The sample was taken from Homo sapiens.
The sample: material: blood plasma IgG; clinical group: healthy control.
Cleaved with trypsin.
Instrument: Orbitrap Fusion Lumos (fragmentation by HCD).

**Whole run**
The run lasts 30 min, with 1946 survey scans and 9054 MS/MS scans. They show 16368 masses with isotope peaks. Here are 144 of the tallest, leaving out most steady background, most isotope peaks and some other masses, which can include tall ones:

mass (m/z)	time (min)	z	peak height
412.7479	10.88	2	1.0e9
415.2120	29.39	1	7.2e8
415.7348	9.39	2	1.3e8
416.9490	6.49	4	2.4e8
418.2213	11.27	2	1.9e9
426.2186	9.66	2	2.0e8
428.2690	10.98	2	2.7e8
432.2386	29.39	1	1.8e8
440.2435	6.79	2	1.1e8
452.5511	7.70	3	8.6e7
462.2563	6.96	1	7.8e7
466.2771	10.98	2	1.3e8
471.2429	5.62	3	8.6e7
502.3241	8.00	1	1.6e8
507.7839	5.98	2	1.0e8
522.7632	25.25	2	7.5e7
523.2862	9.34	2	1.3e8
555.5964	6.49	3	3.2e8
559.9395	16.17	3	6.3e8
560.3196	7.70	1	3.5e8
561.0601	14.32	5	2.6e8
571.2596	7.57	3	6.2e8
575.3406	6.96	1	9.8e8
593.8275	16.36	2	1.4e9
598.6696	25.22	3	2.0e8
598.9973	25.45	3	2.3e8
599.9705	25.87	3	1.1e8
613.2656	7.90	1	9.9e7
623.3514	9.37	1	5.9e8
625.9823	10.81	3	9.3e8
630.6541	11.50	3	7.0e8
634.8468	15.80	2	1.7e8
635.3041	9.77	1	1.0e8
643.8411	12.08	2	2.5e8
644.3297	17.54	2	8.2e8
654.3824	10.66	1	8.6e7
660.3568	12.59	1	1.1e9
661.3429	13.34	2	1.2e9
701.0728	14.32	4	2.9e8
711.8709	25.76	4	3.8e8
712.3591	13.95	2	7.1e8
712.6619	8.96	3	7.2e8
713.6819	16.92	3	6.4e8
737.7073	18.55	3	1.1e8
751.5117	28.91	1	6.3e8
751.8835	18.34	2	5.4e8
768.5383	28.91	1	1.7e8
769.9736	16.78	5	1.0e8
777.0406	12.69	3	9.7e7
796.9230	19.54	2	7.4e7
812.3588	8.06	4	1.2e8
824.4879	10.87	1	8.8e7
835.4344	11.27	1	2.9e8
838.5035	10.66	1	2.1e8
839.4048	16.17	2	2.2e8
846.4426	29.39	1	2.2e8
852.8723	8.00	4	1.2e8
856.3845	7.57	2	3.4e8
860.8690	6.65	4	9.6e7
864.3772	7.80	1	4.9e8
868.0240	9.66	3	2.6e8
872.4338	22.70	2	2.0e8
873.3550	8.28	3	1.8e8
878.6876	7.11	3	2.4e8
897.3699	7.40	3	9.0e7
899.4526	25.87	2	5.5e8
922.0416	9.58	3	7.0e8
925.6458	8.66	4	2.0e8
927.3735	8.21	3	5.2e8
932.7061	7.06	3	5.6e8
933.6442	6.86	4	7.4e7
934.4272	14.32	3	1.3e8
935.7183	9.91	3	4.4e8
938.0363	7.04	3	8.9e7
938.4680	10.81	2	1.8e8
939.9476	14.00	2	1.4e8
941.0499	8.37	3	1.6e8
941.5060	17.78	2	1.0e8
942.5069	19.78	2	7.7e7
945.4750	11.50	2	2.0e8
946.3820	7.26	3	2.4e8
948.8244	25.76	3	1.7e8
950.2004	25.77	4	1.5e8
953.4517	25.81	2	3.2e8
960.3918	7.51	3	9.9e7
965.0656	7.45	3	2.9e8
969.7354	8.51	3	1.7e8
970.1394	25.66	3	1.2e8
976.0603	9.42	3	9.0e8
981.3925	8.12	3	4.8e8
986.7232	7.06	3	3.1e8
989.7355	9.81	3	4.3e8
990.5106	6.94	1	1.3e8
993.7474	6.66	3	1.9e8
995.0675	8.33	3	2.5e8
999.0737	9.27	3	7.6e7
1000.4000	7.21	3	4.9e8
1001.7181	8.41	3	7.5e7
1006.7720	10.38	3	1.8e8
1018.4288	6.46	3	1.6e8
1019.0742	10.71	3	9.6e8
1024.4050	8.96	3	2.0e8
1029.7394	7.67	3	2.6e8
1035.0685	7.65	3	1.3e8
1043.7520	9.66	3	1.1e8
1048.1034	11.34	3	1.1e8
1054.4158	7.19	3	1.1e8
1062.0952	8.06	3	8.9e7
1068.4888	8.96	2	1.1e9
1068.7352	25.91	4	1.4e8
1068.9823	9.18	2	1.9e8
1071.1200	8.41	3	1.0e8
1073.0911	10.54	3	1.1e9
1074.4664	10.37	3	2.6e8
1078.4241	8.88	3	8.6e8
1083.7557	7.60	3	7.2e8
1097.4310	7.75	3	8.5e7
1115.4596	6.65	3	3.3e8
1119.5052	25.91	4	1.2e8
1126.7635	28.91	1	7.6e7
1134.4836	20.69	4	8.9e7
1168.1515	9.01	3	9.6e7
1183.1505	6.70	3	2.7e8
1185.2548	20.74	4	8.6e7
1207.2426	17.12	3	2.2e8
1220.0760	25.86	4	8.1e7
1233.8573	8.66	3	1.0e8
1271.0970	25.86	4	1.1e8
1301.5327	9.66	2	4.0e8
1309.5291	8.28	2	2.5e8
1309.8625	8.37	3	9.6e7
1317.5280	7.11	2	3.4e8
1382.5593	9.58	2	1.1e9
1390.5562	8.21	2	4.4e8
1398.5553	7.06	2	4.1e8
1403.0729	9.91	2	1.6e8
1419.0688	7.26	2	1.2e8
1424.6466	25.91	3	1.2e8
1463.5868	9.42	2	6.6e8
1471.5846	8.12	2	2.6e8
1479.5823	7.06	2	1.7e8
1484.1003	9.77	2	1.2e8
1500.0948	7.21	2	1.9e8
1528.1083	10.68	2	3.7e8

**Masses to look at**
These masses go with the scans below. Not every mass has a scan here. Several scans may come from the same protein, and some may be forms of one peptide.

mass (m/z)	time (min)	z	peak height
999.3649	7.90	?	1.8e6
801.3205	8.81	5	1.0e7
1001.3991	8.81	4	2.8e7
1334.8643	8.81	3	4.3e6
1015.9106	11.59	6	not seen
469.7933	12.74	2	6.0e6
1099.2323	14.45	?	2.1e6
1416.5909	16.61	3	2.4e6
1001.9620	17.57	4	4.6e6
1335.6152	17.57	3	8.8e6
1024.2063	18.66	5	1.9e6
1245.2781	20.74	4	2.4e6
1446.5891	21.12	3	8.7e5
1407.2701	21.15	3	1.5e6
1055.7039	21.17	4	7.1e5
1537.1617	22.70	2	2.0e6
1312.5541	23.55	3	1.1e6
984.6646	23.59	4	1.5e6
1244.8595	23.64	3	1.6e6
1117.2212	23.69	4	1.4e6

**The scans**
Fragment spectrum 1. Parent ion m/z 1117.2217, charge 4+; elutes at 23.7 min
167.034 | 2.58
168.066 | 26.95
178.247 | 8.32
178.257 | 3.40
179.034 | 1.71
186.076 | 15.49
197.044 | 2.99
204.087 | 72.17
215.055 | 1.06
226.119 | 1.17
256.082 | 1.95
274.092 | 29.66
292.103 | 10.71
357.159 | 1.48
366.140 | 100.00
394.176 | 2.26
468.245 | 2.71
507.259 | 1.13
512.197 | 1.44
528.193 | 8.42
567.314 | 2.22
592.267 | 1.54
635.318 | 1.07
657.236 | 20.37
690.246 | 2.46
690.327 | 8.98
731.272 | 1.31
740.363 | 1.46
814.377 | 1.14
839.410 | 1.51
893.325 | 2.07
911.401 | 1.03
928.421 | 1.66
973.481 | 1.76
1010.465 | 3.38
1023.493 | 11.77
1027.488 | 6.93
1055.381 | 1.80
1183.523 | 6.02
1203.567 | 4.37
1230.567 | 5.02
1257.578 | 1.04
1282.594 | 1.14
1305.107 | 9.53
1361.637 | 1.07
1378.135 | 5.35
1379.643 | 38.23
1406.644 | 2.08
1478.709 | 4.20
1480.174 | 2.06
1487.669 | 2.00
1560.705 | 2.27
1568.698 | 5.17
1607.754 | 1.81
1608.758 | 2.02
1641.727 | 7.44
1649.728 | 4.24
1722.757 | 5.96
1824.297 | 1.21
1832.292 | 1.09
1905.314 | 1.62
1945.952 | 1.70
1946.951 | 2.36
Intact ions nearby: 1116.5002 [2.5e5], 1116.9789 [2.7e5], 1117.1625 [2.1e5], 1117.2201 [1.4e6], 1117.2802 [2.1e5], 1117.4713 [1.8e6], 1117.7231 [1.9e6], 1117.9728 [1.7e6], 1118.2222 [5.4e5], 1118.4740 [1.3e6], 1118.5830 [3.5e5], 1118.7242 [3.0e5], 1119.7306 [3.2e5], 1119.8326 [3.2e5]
Labelled peaks: HexNAc-2H2O oxonium = 168.066 | HexNAc-H2O oxonium = 186.076 | HexNAc oxonium = 204.087 | internal PQ = 226.119 | NeuAc-H2O oxonium = 274.092 | NeuAc oxonium = 292.103 | internal PVC[+57.0215] = 357.159 | HexHexNAc oxonium = 366.140 | y3 = 394.176 | internal PQLE = 468.245 | y4 = 507.259 | HexHexNAcFuc oxonium = 512.197 | Hex2HexNAc oxonium = 528.193 | internal PQLEV = 567.314 | y10^2+ = 592.267 | y5 = 635.318 | HexHexNAcNeuAc oxonium = 657.236 | y12^2+ = 690.327 | y7 = 839.410 | b8-NH3 = 911.401 | b8 = 928.421 | y17^2+ = 973.481 | b9-NH3 = 1010.465 | y9 = 1023.493 | b9 = 1027.488 | y10 = 1183.523 | Y0^2+ = 1203.567 | y11 = 1282.594 | Y1^2+ = 1305.107 | y12-H2O = 1361.637 | Y1+Fuc^2+ = 1378.135 | y12 = 1379.643 | Y2^2+ = 1406.644 | y13 = 1478.709 | Y3^2+ = 1487.669 | Y4^2+ = 1568.698 | y14 = 1607.754 | y14 isotope = 1608.758 | Y5^2+ = 1649.728 | y17 = 1945.952 | y17 isotope = 1946.951
Plausible peptides: {"N[+2059.7349]VSC[+57.0215]PQLEVPVC[+57.0215]PSGFQLSC[+57.0215]K": 0.90}

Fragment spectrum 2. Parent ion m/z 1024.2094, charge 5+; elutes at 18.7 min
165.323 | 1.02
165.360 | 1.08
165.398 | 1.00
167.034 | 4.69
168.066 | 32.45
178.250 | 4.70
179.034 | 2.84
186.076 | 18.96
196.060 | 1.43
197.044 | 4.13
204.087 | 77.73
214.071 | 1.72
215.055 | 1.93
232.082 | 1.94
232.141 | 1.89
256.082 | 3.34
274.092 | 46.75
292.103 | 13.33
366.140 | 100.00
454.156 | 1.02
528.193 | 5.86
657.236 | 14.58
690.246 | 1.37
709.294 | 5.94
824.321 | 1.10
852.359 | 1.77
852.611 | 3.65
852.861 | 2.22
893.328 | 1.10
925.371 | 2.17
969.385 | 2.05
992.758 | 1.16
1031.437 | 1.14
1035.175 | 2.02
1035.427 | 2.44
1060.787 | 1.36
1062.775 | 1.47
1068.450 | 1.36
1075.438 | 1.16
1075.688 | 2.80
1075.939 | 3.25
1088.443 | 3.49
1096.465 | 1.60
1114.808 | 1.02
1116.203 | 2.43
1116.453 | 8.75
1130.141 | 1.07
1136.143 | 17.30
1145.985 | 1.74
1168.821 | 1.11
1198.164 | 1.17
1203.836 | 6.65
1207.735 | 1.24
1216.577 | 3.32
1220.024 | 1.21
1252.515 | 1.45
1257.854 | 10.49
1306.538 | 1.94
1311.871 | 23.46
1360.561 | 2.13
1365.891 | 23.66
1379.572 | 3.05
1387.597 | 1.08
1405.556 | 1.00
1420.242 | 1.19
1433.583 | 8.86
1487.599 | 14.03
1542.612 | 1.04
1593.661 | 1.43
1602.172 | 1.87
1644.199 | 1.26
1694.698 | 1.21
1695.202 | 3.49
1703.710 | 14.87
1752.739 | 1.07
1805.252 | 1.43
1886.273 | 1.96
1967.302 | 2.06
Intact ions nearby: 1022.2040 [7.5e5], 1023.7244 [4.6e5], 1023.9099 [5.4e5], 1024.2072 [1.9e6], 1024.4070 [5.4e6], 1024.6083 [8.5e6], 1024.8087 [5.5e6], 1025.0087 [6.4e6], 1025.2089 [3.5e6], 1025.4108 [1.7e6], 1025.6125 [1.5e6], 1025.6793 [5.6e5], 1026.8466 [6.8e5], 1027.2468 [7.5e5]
Labelled peaks: none
Plausible peptides: no confident match

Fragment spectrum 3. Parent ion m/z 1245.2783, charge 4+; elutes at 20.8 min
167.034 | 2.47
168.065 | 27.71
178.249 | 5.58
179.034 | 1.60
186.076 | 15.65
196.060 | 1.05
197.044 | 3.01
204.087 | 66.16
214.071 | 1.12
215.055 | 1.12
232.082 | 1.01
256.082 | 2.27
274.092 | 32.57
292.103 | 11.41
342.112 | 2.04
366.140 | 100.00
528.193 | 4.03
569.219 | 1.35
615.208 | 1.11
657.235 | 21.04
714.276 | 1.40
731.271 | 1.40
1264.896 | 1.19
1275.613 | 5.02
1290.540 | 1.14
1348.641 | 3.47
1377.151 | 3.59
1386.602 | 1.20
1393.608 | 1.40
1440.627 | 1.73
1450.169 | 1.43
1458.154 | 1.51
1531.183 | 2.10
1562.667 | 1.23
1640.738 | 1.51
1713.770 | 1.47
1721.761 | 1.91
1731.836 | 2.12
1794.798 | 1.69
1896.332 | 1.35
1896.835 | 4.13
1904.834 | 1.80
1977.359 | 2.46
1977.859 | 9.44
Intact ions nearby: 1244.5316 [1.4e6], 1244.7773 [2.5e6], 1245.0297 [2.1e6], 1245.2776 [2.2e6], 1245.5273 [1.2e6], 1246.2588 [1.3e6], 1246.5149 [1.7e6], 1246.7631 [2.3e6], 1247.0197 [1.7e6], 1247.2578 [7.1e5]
Labelled peaks: none
Plausible peptides: unknown

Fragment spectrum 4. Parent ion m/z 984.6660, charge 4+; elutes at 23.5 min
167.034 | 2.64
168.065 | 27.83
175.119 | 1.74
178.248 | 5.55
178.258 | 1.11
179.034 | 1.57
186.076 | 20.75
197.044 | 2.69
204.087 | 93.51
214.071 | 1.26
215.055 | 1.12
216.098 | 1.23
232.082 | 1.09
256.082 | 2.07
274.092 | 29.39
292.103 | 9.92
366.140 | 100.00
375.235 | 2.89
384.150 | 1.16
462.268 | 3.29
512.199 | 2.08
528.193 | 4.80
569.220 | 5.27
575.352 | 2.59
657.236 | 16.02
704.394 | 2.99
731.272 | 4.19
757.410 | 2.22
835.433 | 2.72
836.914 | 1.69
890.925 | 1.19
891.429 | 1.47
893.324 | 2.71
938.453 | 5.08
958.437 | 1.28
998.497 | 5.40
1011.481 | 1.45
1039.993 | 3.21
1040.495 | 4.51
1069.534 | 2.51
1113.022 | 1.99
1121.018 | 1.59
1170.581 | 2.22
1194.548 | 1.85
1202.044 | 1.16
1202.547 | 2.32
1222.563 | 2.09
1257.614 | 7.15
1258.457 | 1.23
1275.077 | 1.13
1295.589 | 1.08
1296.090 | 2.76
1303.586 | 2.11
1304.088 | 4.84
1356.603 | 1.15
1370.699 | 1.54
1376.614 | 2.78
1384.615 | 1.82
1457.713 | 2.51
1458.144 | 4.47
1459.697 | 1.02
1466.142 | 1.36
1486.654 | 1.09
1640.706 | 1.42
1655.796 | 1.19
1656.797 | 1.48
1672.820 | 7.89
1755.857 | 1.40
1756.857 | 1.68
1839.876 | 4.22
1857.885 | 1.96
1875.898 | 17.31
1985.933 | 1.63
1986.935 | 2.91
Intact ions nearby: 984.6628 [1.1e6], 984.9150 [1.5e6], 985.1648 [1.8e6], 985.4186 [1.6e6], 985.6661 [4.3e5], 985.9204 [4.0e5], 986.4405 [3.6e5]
Labelled peaks: HexNAc-2H2O oxonium = 168.065 | y1 = 175.119 | HexNAc-H2O oxonium = 186.076 | HexNAc oxonium = 204.087 | b2 = 216.098 | NeuAc-H2O oxonium = 274.092 | NeuAc oxonium = 292.103 | HexHexNAc oxonium = 366.140 | y3 = 375.235 | y4 = 462.268 | HexHexNAcFuc oxonium = 512.199 | Hex2HexNAc oxonium = 528.193 | y5 = 575.352 | HexHexNAcNeuAc oxonium = 657.236 | y6 = 704.394 | y7 = 835.433 | Y0^2+ = 836.914 | Y1^2+ = 938.453 | y8 = 998.497 | Y1+Fuc^2+ = 1011.481 | Y2^2+ = 1039.993 | Y2^2+ isotope = 1040.495 | y9 = 1069.534 | Y2+Fuc^2+ = 1113.022 | Y3^2+ = 1121.018 | y10 = 1170.581 | Y4^2+ = 1202.044 | Y4^2+ isotope = 1202.547 | y11 = 1257.614 | y12 = 1370.699 | Y0 = 1672.820 | Y1 = 1875.898
Plausible peptides: {"N[+2262.8143]TSISTAYMELSSLR": 0.90}

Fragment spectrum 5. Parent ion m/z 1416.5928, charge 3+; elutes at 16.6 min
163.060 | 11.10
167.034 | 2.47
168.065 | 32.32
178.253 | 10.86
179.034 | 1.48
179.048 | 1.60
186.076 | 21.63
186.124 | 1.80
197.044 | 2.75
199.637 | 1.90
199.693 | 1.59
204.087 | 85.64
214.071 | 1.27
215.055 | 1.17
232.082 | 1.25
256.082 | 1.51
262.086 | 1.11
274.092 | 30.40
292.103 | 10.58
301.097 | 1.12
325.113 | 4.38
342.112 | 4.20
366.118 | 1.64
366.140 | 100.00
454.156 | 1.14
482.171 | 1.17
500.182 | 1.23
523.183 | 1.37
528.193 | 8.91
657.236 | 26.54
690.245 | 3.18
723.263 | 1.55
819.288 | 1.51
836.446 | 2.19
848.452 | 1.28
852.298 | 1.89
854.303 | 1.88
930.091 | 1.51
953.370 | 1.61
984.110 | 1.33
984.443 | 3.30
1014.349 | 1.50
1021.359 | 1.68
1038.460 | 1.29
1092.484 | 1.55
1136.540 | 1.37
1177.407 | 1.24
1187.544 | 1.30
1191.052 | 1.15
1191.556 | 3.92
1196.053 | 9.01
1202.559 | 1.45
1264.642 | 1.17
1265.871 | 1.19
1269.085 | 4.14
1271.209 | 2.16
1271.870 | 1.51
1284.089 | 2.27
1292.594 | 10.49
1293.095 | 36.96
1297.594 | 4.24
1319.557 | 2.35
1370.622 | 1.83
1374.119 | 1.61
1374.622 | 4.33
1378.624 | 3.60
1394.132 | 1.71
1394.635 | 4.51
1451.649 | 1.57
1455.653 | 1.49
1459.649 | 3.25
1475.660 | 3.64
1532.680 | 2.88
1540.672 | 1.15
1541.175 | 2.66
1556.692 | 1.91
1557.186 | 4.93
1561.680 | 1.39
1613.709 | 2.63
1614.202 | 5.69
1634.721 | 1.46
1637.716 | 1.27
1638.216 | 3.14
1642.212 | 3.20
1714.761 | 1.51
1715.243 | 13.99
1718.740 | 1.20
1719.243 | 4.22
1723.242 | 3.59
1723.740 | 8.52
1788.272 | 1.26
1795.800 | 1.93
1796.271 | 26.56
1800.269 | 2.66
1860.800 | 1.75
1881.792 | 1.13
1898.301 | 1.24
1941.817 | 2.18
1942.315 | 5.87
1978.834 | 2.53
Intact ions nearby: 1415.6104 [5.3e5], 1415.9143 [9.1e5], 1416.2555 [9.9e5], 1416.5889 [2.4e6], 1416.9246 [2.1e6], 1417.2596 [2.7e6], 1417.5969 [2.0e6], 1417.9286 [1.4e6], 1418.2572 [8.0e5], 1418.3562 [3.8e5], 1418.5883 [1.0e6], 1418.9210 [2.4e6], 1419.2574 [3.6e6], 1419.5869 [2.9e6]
Labelled peaks: none
Plausible peptides: no peptide assigned

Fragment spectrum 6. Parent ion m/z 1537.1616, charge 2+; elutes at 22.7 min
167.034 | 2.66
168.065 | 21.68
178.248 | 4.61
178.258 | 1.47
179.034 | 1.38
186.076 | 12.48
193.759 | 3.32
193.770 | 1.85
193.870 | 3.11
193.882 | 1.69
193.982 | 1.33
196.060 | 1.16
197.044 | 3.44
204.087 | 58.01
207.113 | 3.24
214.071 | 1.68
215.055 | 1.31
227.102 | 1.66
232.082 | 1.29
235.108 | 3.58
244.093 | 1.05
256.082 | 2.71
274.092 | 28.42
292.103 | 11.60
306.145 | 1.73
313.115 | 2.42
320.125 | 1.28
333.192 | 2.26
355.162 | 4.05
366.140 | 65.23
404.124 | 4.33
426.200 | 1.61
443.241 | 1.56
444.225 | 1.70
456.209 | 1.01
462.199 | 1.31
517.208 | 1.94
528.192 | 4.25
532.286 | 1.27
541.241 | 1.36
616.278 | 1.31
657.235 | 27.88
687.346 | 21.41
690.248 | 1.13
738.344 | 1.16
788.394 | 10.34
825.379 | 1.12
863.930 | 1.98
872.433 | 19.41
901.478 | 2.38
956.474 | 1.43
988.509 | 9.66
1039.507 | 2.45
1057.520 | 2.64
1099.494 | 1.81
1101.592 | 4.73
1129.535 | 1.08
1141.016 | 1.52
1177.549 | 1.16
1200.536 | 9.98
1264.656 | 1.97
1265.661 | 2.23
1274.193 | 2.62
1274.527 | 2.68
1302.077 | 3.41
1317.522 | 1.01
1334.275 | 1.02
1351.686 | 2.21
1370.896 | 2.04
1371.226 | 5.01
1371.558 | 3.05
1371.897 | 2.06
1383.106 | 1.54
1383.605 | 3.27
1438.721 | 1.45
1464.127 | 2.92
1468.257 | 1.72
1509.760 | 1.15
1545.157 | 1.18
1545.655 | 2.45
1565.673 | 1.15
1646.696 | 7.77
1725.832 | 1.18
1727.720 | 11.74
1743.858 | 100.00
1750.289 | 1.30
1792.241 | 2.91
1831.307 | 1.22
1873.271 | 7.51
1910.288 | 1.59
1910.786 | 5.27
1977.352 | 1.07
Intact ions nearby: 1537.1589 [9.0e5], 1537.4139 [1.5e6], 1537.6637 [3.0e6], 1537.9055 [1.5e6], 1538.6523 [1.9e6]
Labelled peaks: HexNAc-2H2O oxonium = 168.065 | HexNAc-H2O oxonium = 186.076 | HexNAc oxonium = 204.087 | b2 = 244.093 | HexHexNAc oxonium = 366.140 | b3 = 404.124 | b4 = 517.208 | Hex2HexNAc oxonium = 528.192 | y4 = 532.286 | b5 = 616.278 | Y1^2+ = 1200.536 | Y2^2+ = 1302.077 | Y3^2+ = 1383.106 | Y3^2+ isotope = 1383.605 | Y4^2+ = 1464.127
Plausible peptides: {"DQC[+57.0215]IVDDITYNVNDTFHK carrying about 876 Da of N-glycan of unsettled composition": 0.90}

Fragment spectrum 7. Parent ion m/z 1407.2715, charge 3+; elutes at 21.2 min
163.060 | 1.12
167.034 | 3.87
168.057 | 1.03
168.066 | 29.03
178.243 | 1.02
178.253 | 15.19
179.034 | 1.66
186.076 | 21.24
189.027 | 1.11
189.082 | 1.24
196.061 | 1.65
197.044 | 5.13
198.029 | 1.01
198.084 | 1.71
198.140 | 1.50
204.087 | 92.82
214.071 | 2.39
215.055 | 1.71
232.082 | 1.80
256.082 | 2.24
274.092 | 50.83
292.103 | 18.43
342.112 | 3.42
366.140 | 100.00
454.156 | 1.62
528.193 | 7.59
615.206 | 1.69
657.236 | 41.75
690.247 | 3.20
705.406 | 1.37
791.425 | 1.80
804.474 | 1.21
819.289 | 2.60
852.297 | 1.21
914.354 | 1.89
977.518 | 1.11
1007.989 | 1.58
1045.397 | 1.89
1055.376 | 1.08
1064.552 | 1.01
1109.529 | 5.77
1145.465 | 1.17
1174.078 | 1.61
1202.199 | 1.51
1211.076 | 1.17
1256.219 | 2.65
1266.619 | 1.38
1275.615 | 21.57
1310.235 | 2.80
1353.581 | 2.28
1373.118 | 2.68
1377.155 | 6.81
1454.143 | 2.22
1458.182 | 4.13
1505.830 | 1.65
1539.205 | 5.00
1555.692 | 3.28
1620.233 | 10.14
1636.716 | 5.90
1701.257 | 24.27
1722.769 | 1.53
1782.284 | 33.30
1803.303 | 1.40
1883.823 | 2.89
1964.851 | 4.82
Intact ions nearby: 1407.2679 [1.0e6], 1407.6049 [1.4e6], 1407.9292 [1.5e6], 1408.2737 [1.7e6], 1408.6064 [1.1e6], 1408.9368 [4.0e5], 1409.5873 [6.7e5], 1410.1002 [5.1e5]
Labelled peaks: HexNAc-2H2O oxonium = 168.066 | HexNAc-H2O oxonium = 186.076 | HexNAc oxonium = 204.087 | NeuAc-H2O oxonium = 274.092 | NeuAc oxonium = 292.103 | y2 = 342.112 | HexHexNAc oxonium = 366.140 | Hex2HexNAc oxonium = 528.193 | y5 = 615.206 | HexHexNAcNeuAc oxonium = 657.236 | b7 = 705.406 | b8 = 804.474 | y8 = 914.354 | y9 = 1045.397 | Y0^2+ = 1174.078 | Y1^2+ = 1275.615 | Y2^2+ = 1377.155 | Y3^2+ = 1458.182 | Y4^2+ = 1539.205 | Y5^2+ = 1620.233
Plausible peptides: {"LAGKPTHVN[+1872.6505]VSVVMAEVDGTC[+57.0215]Y": 0.90}

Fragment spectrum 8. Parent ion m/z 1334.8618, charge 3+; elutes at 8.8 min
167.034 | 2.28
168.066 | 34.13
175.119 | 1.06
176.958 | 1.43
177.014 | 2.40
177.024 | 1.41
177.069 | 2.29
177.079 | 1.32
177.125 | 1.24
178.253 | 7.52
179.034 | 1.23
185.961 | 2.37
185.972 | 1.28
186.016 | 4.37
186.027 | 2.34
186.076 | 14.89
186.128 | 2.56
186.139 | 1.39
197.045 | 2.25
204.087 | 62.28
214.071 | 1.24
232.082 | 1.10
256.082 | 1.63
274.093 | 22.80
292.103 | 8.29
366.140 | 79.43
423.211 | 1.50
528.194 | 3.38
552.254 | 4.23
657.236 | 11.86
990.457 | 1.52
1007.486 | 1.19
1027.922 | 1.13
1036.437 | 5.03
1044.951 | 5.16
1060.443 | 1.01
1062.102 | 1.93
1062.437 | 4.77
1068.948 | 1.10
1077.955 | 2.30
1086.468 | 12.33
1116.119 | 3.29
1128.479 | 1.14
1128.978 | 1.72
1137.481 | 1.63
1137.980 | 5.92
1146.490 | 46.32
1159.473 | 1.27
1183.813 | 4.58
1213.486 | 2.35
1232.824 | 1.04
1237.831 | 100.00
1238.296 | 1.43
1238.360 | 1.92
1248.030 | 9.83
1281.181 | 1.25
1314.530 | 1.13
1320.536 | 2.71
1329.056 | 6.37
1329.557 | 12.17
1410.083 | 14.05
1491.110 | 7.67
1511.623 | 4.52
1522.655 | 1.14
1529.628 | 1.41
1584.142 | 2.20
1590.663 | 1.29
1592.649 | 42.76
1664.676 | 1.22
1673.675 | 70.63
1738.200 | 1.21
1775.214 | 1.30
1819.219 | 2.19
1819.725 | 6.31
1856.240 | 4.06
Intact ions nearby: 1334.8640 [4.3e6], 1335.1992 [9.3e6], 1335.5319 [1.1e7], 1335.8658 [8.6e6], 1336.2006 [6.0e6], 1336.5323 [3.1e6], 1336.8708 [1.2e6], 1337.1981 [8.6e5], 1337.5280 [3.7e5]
Labelled peaks: HexNAc-2H2O oxonium = 168.066 | y1 = 175.119 | HexNAc-H2O oxonium = 186.076 | HexNAc oxonium = 204.087 | NeuAc-H2O oxonium = 274.093 | NeuAc oxonium = 292.103 | HexHexNAc oxonium = 366.140 | b3 = 423.211 | Hex2HexNAc oxonium = 528.194 | b4 = 552.254 | HexHexNAcNeuAc oxonium = 657.236 | b8 = 990.457 | Y0^2+ = 1044.951 | b9-H2O = 1086.468 | Y1^2+ = 1146.490 | Y2^2+ = 1248.030 | Y3^2+ = 1329.056 | Y3^2+ isotope = 1329.557 | Y4^2+ = 1410.083 | Y5^2+ = 1491.110
Plausible peptides: {"RHEEGHMLN[+1913.6770]C[+57.0215]TC[+57.0215]FGQGR": 0.90}

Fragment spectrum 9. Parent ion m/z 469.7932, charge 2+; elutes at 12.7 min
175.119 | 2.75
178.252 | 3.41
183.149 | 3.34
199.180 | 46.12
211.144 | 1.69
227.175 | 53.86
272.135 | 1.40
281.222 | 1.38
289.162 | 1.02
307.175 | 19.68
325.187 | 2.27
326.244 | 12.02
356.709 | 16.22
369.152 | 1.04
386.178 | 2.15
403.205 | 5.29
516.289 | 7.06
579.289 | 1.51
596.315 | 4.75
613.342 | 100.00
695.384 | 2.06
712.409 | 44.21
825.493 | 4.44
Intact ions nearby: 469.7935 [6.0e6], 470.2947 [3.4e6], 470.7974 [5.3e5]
Labelled peaks: y1 = 175.119 | internal PL-CO = 183.149 | a2 = 199.180 | internal PL = 211.144 | b2 = 227.175 | y2-NH3 = 272.135 | y2 = 289.162 | y5^2+ = 307.175 | internal PLN = 325.187 | b3 = 326.244 | y6^2+ = 356.709 | y3-NH3 = 386.178 | y3 = 403.205 | y4 = 516.289 | y5-NH3 = 596.315 | y5 = 613.342 | y6-NH3 = 695.384 | y6 = 712.409 | y7 = 825.493
Plausible peptides: {"IIVPLNNR": 0.99}

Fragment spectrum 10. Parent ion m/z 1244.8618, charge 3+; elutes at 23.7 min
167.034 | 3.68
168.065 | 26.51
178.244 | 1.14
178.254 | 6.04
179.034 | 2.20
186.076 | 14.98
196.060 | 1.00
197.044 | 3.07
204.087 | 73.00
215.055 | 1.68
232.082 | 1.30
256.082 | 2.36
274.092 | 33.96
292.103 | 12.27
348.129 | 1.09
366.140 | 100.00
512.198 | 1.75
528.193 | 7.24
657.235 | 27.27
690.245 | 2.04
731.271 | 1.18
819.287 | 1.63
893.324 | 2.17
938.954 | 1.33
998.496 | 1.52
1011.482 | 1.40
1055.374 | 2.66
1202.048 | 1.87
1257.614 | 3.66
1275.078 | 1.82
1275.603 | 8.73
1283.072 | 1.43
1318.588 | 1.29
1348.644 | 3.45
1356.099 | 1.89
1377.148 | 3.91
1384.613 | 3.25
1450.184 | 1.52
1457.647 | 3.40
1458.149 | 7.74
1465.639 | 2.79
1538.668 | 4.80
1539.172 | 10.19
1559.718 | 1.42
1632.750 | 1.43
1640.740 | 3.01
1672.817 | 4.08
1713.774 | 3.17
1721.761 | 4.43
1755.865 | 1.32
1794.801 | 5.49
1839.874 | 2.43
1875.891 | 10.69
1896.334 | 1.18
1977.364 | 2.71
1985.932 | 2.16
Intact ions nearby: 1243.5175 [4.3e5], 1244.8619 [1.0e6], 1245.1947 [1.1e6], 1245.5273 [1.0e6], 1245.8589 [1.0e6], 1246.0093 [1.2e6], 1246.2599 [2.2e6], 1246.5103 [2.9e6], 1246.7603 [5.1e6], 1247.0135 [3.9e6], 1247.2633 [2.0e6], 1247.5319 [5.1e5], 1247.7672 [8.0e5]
Labelled peaks: none
Plausible peptides: unassigned

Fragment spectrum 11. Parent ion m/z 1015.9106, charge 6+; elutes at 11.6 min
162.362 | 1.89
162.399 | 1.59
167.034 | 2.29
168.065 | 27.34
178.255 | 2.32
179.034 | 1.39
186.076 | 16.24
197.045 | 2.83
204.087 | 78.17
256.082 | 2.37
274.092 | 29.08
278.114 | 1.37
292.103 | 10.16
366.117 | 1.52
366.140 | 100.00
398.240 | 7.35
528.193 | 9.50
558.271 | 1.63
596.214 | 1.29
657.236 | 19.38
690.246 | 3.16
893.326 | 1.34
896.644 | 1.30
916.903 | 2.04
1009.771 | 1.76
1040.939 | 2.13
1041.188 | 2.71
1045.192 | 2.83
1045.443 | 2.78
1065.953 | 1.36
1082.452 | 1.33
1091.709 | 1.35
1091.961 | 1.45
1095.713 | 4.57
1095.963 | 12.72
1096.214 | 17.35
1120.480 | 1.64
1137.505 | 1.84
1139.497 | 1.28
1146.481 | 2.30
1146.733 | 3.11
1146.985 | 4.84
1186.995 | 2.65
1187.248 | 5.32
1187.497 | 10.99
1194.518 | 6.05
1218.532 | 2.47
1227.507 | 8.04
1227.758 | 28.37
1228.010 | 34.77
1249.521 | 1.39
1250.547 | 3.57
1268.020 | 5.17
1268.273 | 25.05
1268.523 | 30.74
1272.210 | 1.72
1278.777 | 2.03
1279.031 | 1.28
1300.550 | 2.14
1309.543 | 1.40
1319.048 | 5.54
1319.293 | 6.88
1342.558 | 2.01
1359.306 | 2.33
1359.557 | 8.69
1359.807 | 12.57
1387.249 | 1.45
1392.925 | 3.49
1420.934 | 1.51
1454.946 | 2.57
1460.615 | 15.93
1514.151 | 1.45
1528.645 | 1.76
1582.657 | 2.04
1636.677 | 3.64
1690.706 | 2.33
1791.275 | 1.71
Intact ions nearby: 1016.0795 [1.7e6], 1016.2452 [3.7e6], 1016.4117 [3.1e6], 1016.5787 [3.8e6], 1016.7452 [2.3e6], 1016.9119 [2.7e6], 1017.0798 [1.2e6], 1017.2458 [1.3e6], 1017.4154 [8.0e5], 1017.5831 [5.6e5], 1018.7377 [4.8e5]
Labelled peaks: HexNAc-2H2O oxonium = 168.065 | HexNAc-H2O oxonium = 186.076 | HexNAc oxonium = 204.087 | NeuAc-H2O oxonium = 274.092 | b2 = 278.114 | NeuAc oxonium = 292.103 | HexHexNAc oxonium = 366.140 | y4 = 398.240 | Hex2HexNAc oxonium = 528.193 | y5 = 558.271 | b5 = 596.214 | HexHexNAcNeuAc oxonium = 657.236 | y16^2+ = 916.903 | Y1^4+ = 1095.713 | Y1^4+ isotope = 1095.963 | Y1^4+ 2nd isotope = 1096.214 | y10 = 1120.480 | y20^2+ = 1137.505 | Y2^4+ = 1146.481 | Y2^4+ isotope = 1146.733 | Y2^4+ 2nd isotope = 1146.985 | Y3^4+ = 1186.995 | Y3^4+ isotope = 1187.248 | Y3^4+ 2nd isotope = 1187.497 | y31^3+ = 1194.518 | Y4^4+ = 1227.507 | Y4^4+ isotope = 1227.758 | Y4^4+ 2nd isotope = 1228.010 | y11 = 1249.521 | y22^2+ = 1250.547 | Y5^4+ = 1268.020 | Y5^4+ isotope = 1268.273 | Y5^4+ 2nd isotope = 1268.523 | y34^3+ = 1300.550 | Y0^3+ = 1392.925 | Y1^3+ = 1460.615 | y14 = 1636.677 | y31^2+ = 1791.275
Plausible peptides: {"YN[+1913.6770]SC[+57.0215]APAC[+57.0215]QVTC[+57.0215]QHPEPLAC[+57.0215]PVQC[+57.0215]VEGC[+57.0215]HAHC[+57.0215]PPGK": 0.90}

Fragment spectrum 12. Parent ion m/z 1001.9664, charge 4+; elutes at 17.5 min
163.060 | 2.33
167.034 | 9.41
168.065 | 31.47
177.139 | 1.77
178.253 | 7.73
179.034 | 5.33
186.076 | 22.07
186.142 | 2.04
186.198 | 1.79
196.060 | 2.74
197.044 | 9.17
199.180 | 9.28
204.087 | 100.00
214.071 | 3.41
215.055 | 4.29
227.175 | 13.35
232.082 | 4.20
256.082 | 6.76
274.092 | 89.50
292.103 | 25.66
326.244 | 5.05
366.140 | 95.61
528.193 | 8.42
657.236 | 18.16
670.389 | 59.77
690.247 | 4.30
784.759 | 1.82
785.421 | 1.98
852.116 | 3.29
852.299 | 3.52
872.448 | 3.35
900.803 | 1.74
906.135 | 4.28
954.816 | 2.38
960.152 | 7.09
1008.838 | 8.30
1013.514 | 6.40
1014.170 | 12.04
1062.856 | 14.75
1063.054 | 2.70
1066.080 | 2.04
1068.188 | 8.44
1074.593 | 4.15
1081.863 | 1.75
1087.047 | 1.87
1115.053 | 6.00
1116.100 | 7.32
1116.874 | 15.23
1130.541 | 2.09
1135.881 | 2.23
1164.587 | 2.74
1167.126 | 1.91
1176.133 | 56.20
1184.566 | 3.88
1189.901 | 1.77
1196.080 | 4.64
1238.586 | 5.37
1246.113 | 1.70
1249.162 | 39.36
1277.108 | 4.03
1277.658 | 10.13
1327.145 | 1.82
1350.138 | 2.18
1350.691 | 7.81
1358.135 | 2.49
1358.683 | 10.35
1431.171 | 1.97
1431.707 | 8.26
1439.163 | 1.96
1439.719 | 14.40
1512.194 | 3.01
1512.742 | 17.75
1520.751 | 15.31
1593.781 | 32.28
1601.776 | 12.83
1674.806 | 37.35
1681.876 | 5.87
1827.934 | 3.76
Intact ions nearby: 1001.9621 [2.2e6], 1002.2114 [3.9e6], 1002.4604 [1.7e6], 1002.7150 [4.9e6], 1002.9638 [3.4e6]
Labelled peaks: HexNAc-2H2O oxonium = 168.065 | HexNAc-H2O oxonium = 186.076 | a2 = 199.180 | HexNAc oxonium = 204.087 | b2 = 227.175 | NeuAc-H2O oxonium = 274.092 | NeuAc oxonium = 292.103 | b3 = 326.244 | HexHexNAc oxonium = 366.140 | Hex2HexNAc oxonium = 528.193 | HexHexNAcNeuAc oxonium = 657.236 | y6 = 670.389 | y7 = 785.421 | Y2^3+ = 852.116 | y8 = 872.448 | Y2+Fuc^3+ = 900.803 | Y3^3+ = 906.135 | Y4^3+ = 960.152 | Y5^3+ = 1014.170 | Y0^2+ = 1074.593 | Y1^2+ = 1176.133 | Y1+Fuc^2+ = 1249.162 | Y2+Fuc^2+ = 1350.691 | Y4^2+ = 1439.719 | Y5^2+ = 1520.751
Plausible peptides: {"IIVPLNNREN[+1856.6556]ISDPTSPLR": 0.90}

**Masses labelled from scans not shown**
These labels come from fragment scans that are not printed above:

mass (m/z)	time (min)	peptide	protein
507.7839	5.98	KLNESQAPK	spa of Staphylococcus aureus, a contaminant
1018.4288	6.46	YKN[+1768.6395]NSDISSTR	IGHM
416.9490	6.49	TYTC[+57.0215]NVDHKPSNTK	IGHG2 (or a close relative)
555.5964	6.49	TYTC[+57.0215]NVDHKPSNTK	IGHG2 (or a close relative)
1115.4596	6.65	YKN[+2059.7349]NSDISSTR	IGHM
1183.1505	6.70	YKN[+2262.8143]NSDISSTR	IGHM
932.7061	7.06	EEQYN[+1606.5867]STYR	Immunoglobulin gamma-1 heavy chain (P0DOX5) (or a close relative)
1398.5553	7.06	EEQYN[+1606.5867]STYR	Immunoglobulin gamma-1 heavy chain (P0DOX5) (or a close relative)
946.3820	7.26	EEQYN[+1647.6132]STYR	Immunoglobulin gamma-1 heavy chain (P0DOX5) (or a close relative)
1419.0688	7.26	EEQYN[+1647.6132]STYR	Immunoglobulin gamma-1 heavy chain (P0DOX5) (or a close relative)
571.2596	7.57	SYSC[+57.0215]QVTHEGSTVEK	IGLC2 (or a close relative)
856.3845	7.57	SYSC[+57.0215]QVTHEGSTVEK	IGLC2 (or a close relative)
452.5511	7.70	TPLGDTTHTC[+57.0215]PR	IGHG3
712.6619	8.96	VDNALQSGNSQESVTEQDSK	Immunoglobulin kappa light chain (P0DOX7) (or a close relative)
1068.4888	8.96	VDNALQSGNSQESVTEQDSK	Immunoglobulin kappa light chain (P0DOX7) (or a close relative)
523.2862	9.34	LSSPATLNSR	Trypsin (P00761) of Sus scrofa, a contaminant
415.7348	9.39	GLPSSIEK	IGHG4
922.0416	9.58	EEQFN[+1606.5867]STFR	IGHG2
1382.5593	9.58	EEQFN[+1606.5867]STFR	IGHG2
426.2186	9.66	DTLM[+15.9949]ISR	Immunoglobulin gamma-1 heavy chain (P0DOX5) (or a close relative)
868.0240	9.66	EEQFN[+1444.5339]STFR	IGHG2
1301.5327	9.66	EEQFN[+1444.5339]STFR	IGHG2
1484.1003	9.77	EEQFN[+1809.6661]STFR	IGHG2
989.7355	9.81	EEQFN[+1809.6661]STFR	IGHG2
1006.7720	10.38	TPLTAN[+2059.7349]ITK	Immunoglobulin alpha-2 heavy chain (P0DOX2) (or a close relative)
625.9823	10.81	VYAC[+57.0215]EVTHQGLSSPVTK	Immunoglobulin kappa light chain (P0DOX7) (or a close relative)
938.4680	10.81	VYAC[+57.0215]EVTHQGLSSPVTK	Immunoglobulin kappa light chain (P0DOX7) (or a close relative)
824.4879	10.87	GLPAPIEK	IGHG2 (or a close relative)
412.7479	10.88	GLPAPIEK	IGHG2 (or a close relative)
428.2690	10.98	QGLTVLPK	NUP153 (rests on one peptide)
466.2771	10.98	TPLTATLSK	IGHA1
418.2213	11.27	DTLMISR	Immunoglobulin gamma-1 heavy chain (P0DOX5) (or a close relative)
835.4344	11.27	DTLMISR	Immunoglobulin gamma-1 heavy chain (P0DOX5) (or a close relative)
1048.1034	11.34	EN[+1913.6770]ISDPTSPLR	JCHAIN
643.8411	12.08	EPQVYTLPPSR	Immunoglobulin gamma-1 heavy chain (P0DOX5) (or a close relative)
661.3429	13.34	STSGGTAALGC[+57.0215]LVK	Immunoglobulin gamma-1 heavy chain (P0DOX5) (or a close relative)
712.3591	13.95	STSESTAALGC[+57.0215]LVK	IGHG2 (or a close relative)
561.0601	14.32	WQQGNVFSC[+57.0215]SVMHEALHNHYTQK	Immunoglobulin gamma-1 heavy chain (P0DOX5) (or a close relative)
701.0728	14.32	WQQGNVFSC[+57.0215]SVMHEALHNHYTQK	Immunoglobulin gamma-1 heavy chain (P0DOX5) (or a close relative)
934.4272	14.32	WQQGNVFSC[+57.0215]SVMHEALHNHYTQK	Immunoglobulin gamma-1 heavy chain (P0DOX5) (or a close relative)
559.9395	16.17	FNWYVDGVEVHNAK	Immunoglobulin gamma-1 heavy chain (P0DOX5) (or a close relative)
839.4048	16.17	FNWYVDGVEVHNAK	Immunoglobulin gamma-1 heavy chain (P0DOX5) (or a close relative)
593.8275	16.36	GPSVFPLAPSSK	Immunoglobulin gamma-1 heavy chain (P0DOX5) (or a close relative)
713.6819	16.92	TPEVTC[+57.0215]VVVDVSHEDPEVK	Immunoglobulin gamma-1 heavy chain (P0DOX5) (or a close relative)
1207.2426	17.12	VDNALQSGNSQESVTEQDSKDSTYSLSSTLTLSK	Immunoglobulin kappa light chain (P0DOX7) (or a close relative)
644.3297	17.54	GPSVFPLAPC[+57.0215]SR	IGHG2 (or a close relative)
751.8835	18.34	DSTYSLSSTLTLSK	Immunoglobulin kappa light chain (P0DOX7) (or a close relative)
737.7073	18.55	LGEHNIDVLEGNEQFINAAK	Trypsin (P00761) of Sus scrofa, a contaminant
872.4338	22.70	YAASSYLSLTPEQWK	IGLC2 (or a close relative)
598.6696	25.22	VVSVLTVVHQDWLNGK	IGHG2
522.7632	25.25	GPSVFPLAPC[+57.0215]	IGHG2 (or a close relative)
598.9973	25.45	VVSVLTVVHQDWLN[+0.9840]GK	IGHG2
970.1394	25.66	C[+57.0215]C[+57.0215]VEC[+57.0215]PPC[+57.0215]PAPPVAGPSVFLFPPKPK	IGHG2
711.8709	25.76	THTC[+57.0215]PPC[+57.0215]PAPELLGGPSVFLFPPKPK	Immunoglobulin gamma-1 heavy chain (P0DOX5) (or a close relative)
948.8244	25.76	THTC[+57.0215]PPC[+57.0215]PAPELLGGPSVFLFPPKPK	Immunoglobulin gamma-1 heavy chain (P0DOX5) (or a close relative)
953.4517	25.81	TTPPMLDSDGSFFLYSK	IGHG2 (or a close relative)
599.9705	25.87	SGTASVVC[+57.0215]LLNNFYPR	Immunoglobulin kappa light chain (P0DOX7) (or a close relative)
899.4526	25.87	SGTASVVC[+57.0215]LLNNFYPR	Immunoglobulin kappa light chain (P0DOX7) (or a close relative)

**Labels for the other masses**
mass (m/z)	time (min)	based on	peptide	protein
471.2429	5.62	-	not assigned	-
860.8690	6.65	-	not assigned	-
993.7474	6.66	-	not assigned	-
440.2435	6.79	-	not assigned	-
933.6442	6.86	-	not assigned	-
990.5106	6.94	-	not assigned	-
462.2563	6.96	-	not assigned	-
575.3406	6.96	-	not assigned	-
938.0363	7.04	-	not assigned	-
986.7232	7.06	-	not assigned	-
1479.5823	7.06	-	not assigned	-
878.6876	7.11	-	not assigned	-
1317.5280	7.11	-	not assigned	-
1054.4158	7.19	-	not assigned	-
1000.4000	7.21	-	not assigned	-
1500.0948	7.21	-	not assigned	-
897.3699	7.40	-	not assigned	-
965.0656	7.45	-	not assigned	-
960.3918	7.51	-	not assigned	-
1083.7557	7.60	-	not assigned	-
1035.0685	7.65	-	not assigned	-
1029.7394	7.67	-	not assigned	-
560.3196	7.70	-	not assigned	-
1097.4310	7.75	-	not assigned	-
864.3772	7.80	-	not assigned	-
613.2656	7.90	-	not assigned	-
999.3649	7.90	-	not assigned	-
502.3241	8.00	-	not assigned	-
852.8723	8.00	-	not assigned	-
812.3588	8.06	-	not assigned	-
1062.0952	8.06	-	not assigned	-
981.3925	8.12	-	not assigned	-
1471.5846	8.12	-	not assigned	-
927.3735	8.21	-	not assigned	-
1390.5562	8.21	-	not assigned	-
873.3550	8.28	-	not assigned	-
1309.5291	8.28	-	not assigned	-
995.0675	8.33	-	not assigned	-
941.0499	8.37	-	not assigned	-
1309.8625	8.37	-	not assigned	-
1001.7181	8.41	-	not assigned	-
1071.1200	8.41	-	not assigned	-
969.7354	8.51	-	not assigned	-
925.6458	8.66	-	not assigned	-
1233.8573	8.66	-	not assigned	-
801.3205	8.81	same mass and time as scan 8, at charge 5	RHEEGHMLN[+1913.6770]C[+57.0215]TC[+57.0215]FGQGR	FN1
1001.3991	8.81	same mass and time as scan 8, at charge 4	RHEEGHMLN[+1913.6770]C[+57.0215]TC[+57.0215]FGQGR	FN1
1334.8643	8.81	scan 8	RHEEGHMLN[+1913.6770]C[+57.0215]TC[+57.0215]FGQGR	FN1
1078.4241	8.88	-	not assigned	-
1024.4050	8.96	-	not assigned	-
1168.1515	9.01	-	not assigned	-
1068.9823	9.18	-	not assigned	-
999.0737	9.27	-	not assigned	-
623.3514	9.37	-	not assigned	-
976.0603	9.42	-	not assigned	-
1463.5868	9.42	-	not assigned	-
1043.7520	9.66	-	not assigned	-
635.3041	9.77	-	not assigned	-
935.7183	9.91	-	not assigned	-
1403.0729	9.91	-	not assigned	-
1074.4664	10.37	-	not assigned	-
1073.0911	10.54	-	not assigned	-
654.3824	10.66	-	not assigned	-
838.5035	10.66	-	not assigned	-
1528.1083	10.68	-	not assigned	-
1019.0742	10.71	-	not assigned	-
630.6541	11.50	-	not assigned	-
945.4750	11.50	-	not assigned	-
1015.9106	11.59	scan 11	YN[+1913.6770]SC[+57.0215]APAC[+57.0215]QVTC[+57.0215]QHPEPLAC[+57.0215]PVQC[+57.0215]VEGC[+57.0215]HAHC[+57.0215]PPGK	VWF
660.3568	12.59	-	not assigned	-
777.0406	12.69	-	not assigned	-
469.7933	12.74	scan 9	IIVPLNNR	JCHAIN
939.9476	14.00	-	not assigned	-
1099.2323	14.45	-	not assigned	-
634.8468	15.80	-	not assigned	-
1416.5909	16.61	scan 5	not assigned	-
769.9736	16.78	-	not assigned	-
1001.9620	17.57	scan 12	IIVPLNNREN[+1856.6556]ISDPTSPLR	JCHAIN
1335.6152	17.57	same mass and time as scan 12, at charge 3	IIVPLNNREN[+1856.6556]ISDPTSPLR	JCHAIN
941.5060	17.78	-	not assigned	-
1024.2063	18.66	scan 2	not assigned	-
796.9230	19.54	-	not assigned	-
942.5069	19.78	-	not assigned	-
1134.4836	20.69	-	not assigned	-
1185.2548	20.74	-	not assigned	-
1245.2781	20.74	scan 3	not assigned	-
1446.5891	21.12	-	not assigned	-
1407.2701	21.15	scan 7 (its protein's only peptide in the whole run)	LAGKPTHVN[+1872.6505]VSVVMAEVDGTC[+57.0215]Y	IGHA1 (rests on one peptide)
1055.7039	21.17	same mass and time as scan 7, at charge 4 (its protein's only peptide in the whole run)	LAGKPTHVN[+1872.6505]VSVVMAEVDGTC[+57.0215]Y	IGHA1 (rests on one peptide)
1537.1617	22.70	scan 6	DQC[+57.0215]IVDDITYNVNDTFHK plus an N-glycan near 876 Da; its composition is open	FN1
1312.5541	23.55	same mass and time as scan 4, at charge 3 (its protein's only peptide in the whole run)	N[+2262.8143]TSISTAYMELSSLR	IGHV1-8 (rests on one peptide)
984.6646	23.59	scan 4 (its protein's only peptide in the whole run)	N[+2262.8143]TSISTAYMELSSLR	IGHV1-8 (rests on one peptide)
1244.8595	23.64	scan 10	not assigned	-
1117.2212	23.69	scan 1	N[+2059.7349]VSC[+57.0215]PQLEVPVC[+57.0215]PSGFQLSC[+57.0215]K	VWF
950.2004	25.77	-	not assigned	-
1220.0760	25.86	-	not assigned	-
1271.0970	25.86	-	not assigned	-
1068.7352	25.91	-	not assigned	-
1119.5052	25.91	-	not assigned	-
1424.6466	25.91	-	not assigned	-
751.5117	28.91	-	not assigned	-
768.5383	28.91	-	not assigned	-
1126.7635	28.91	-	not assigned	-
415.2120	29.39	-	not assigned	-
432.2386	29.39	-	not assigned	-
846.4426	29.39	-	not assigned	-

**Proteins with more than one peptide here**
- Scans 1 and 11: 2 peptides of von Willebrand factor (VWF, P04275). These scans cover residues 1146-1181 and 2546-2566 of its 2813 residues.
- Scans 6 and 8: 2 peptides of Fibronectin (FN1, P02751). These scans cover residues 516-550 of its 2477 residues.
- Scans 9 and 12: 2 peptides of Immunoglobulin J chain (JCHAIN, P01591). These scans cover residues 62-80 of its 159 residues.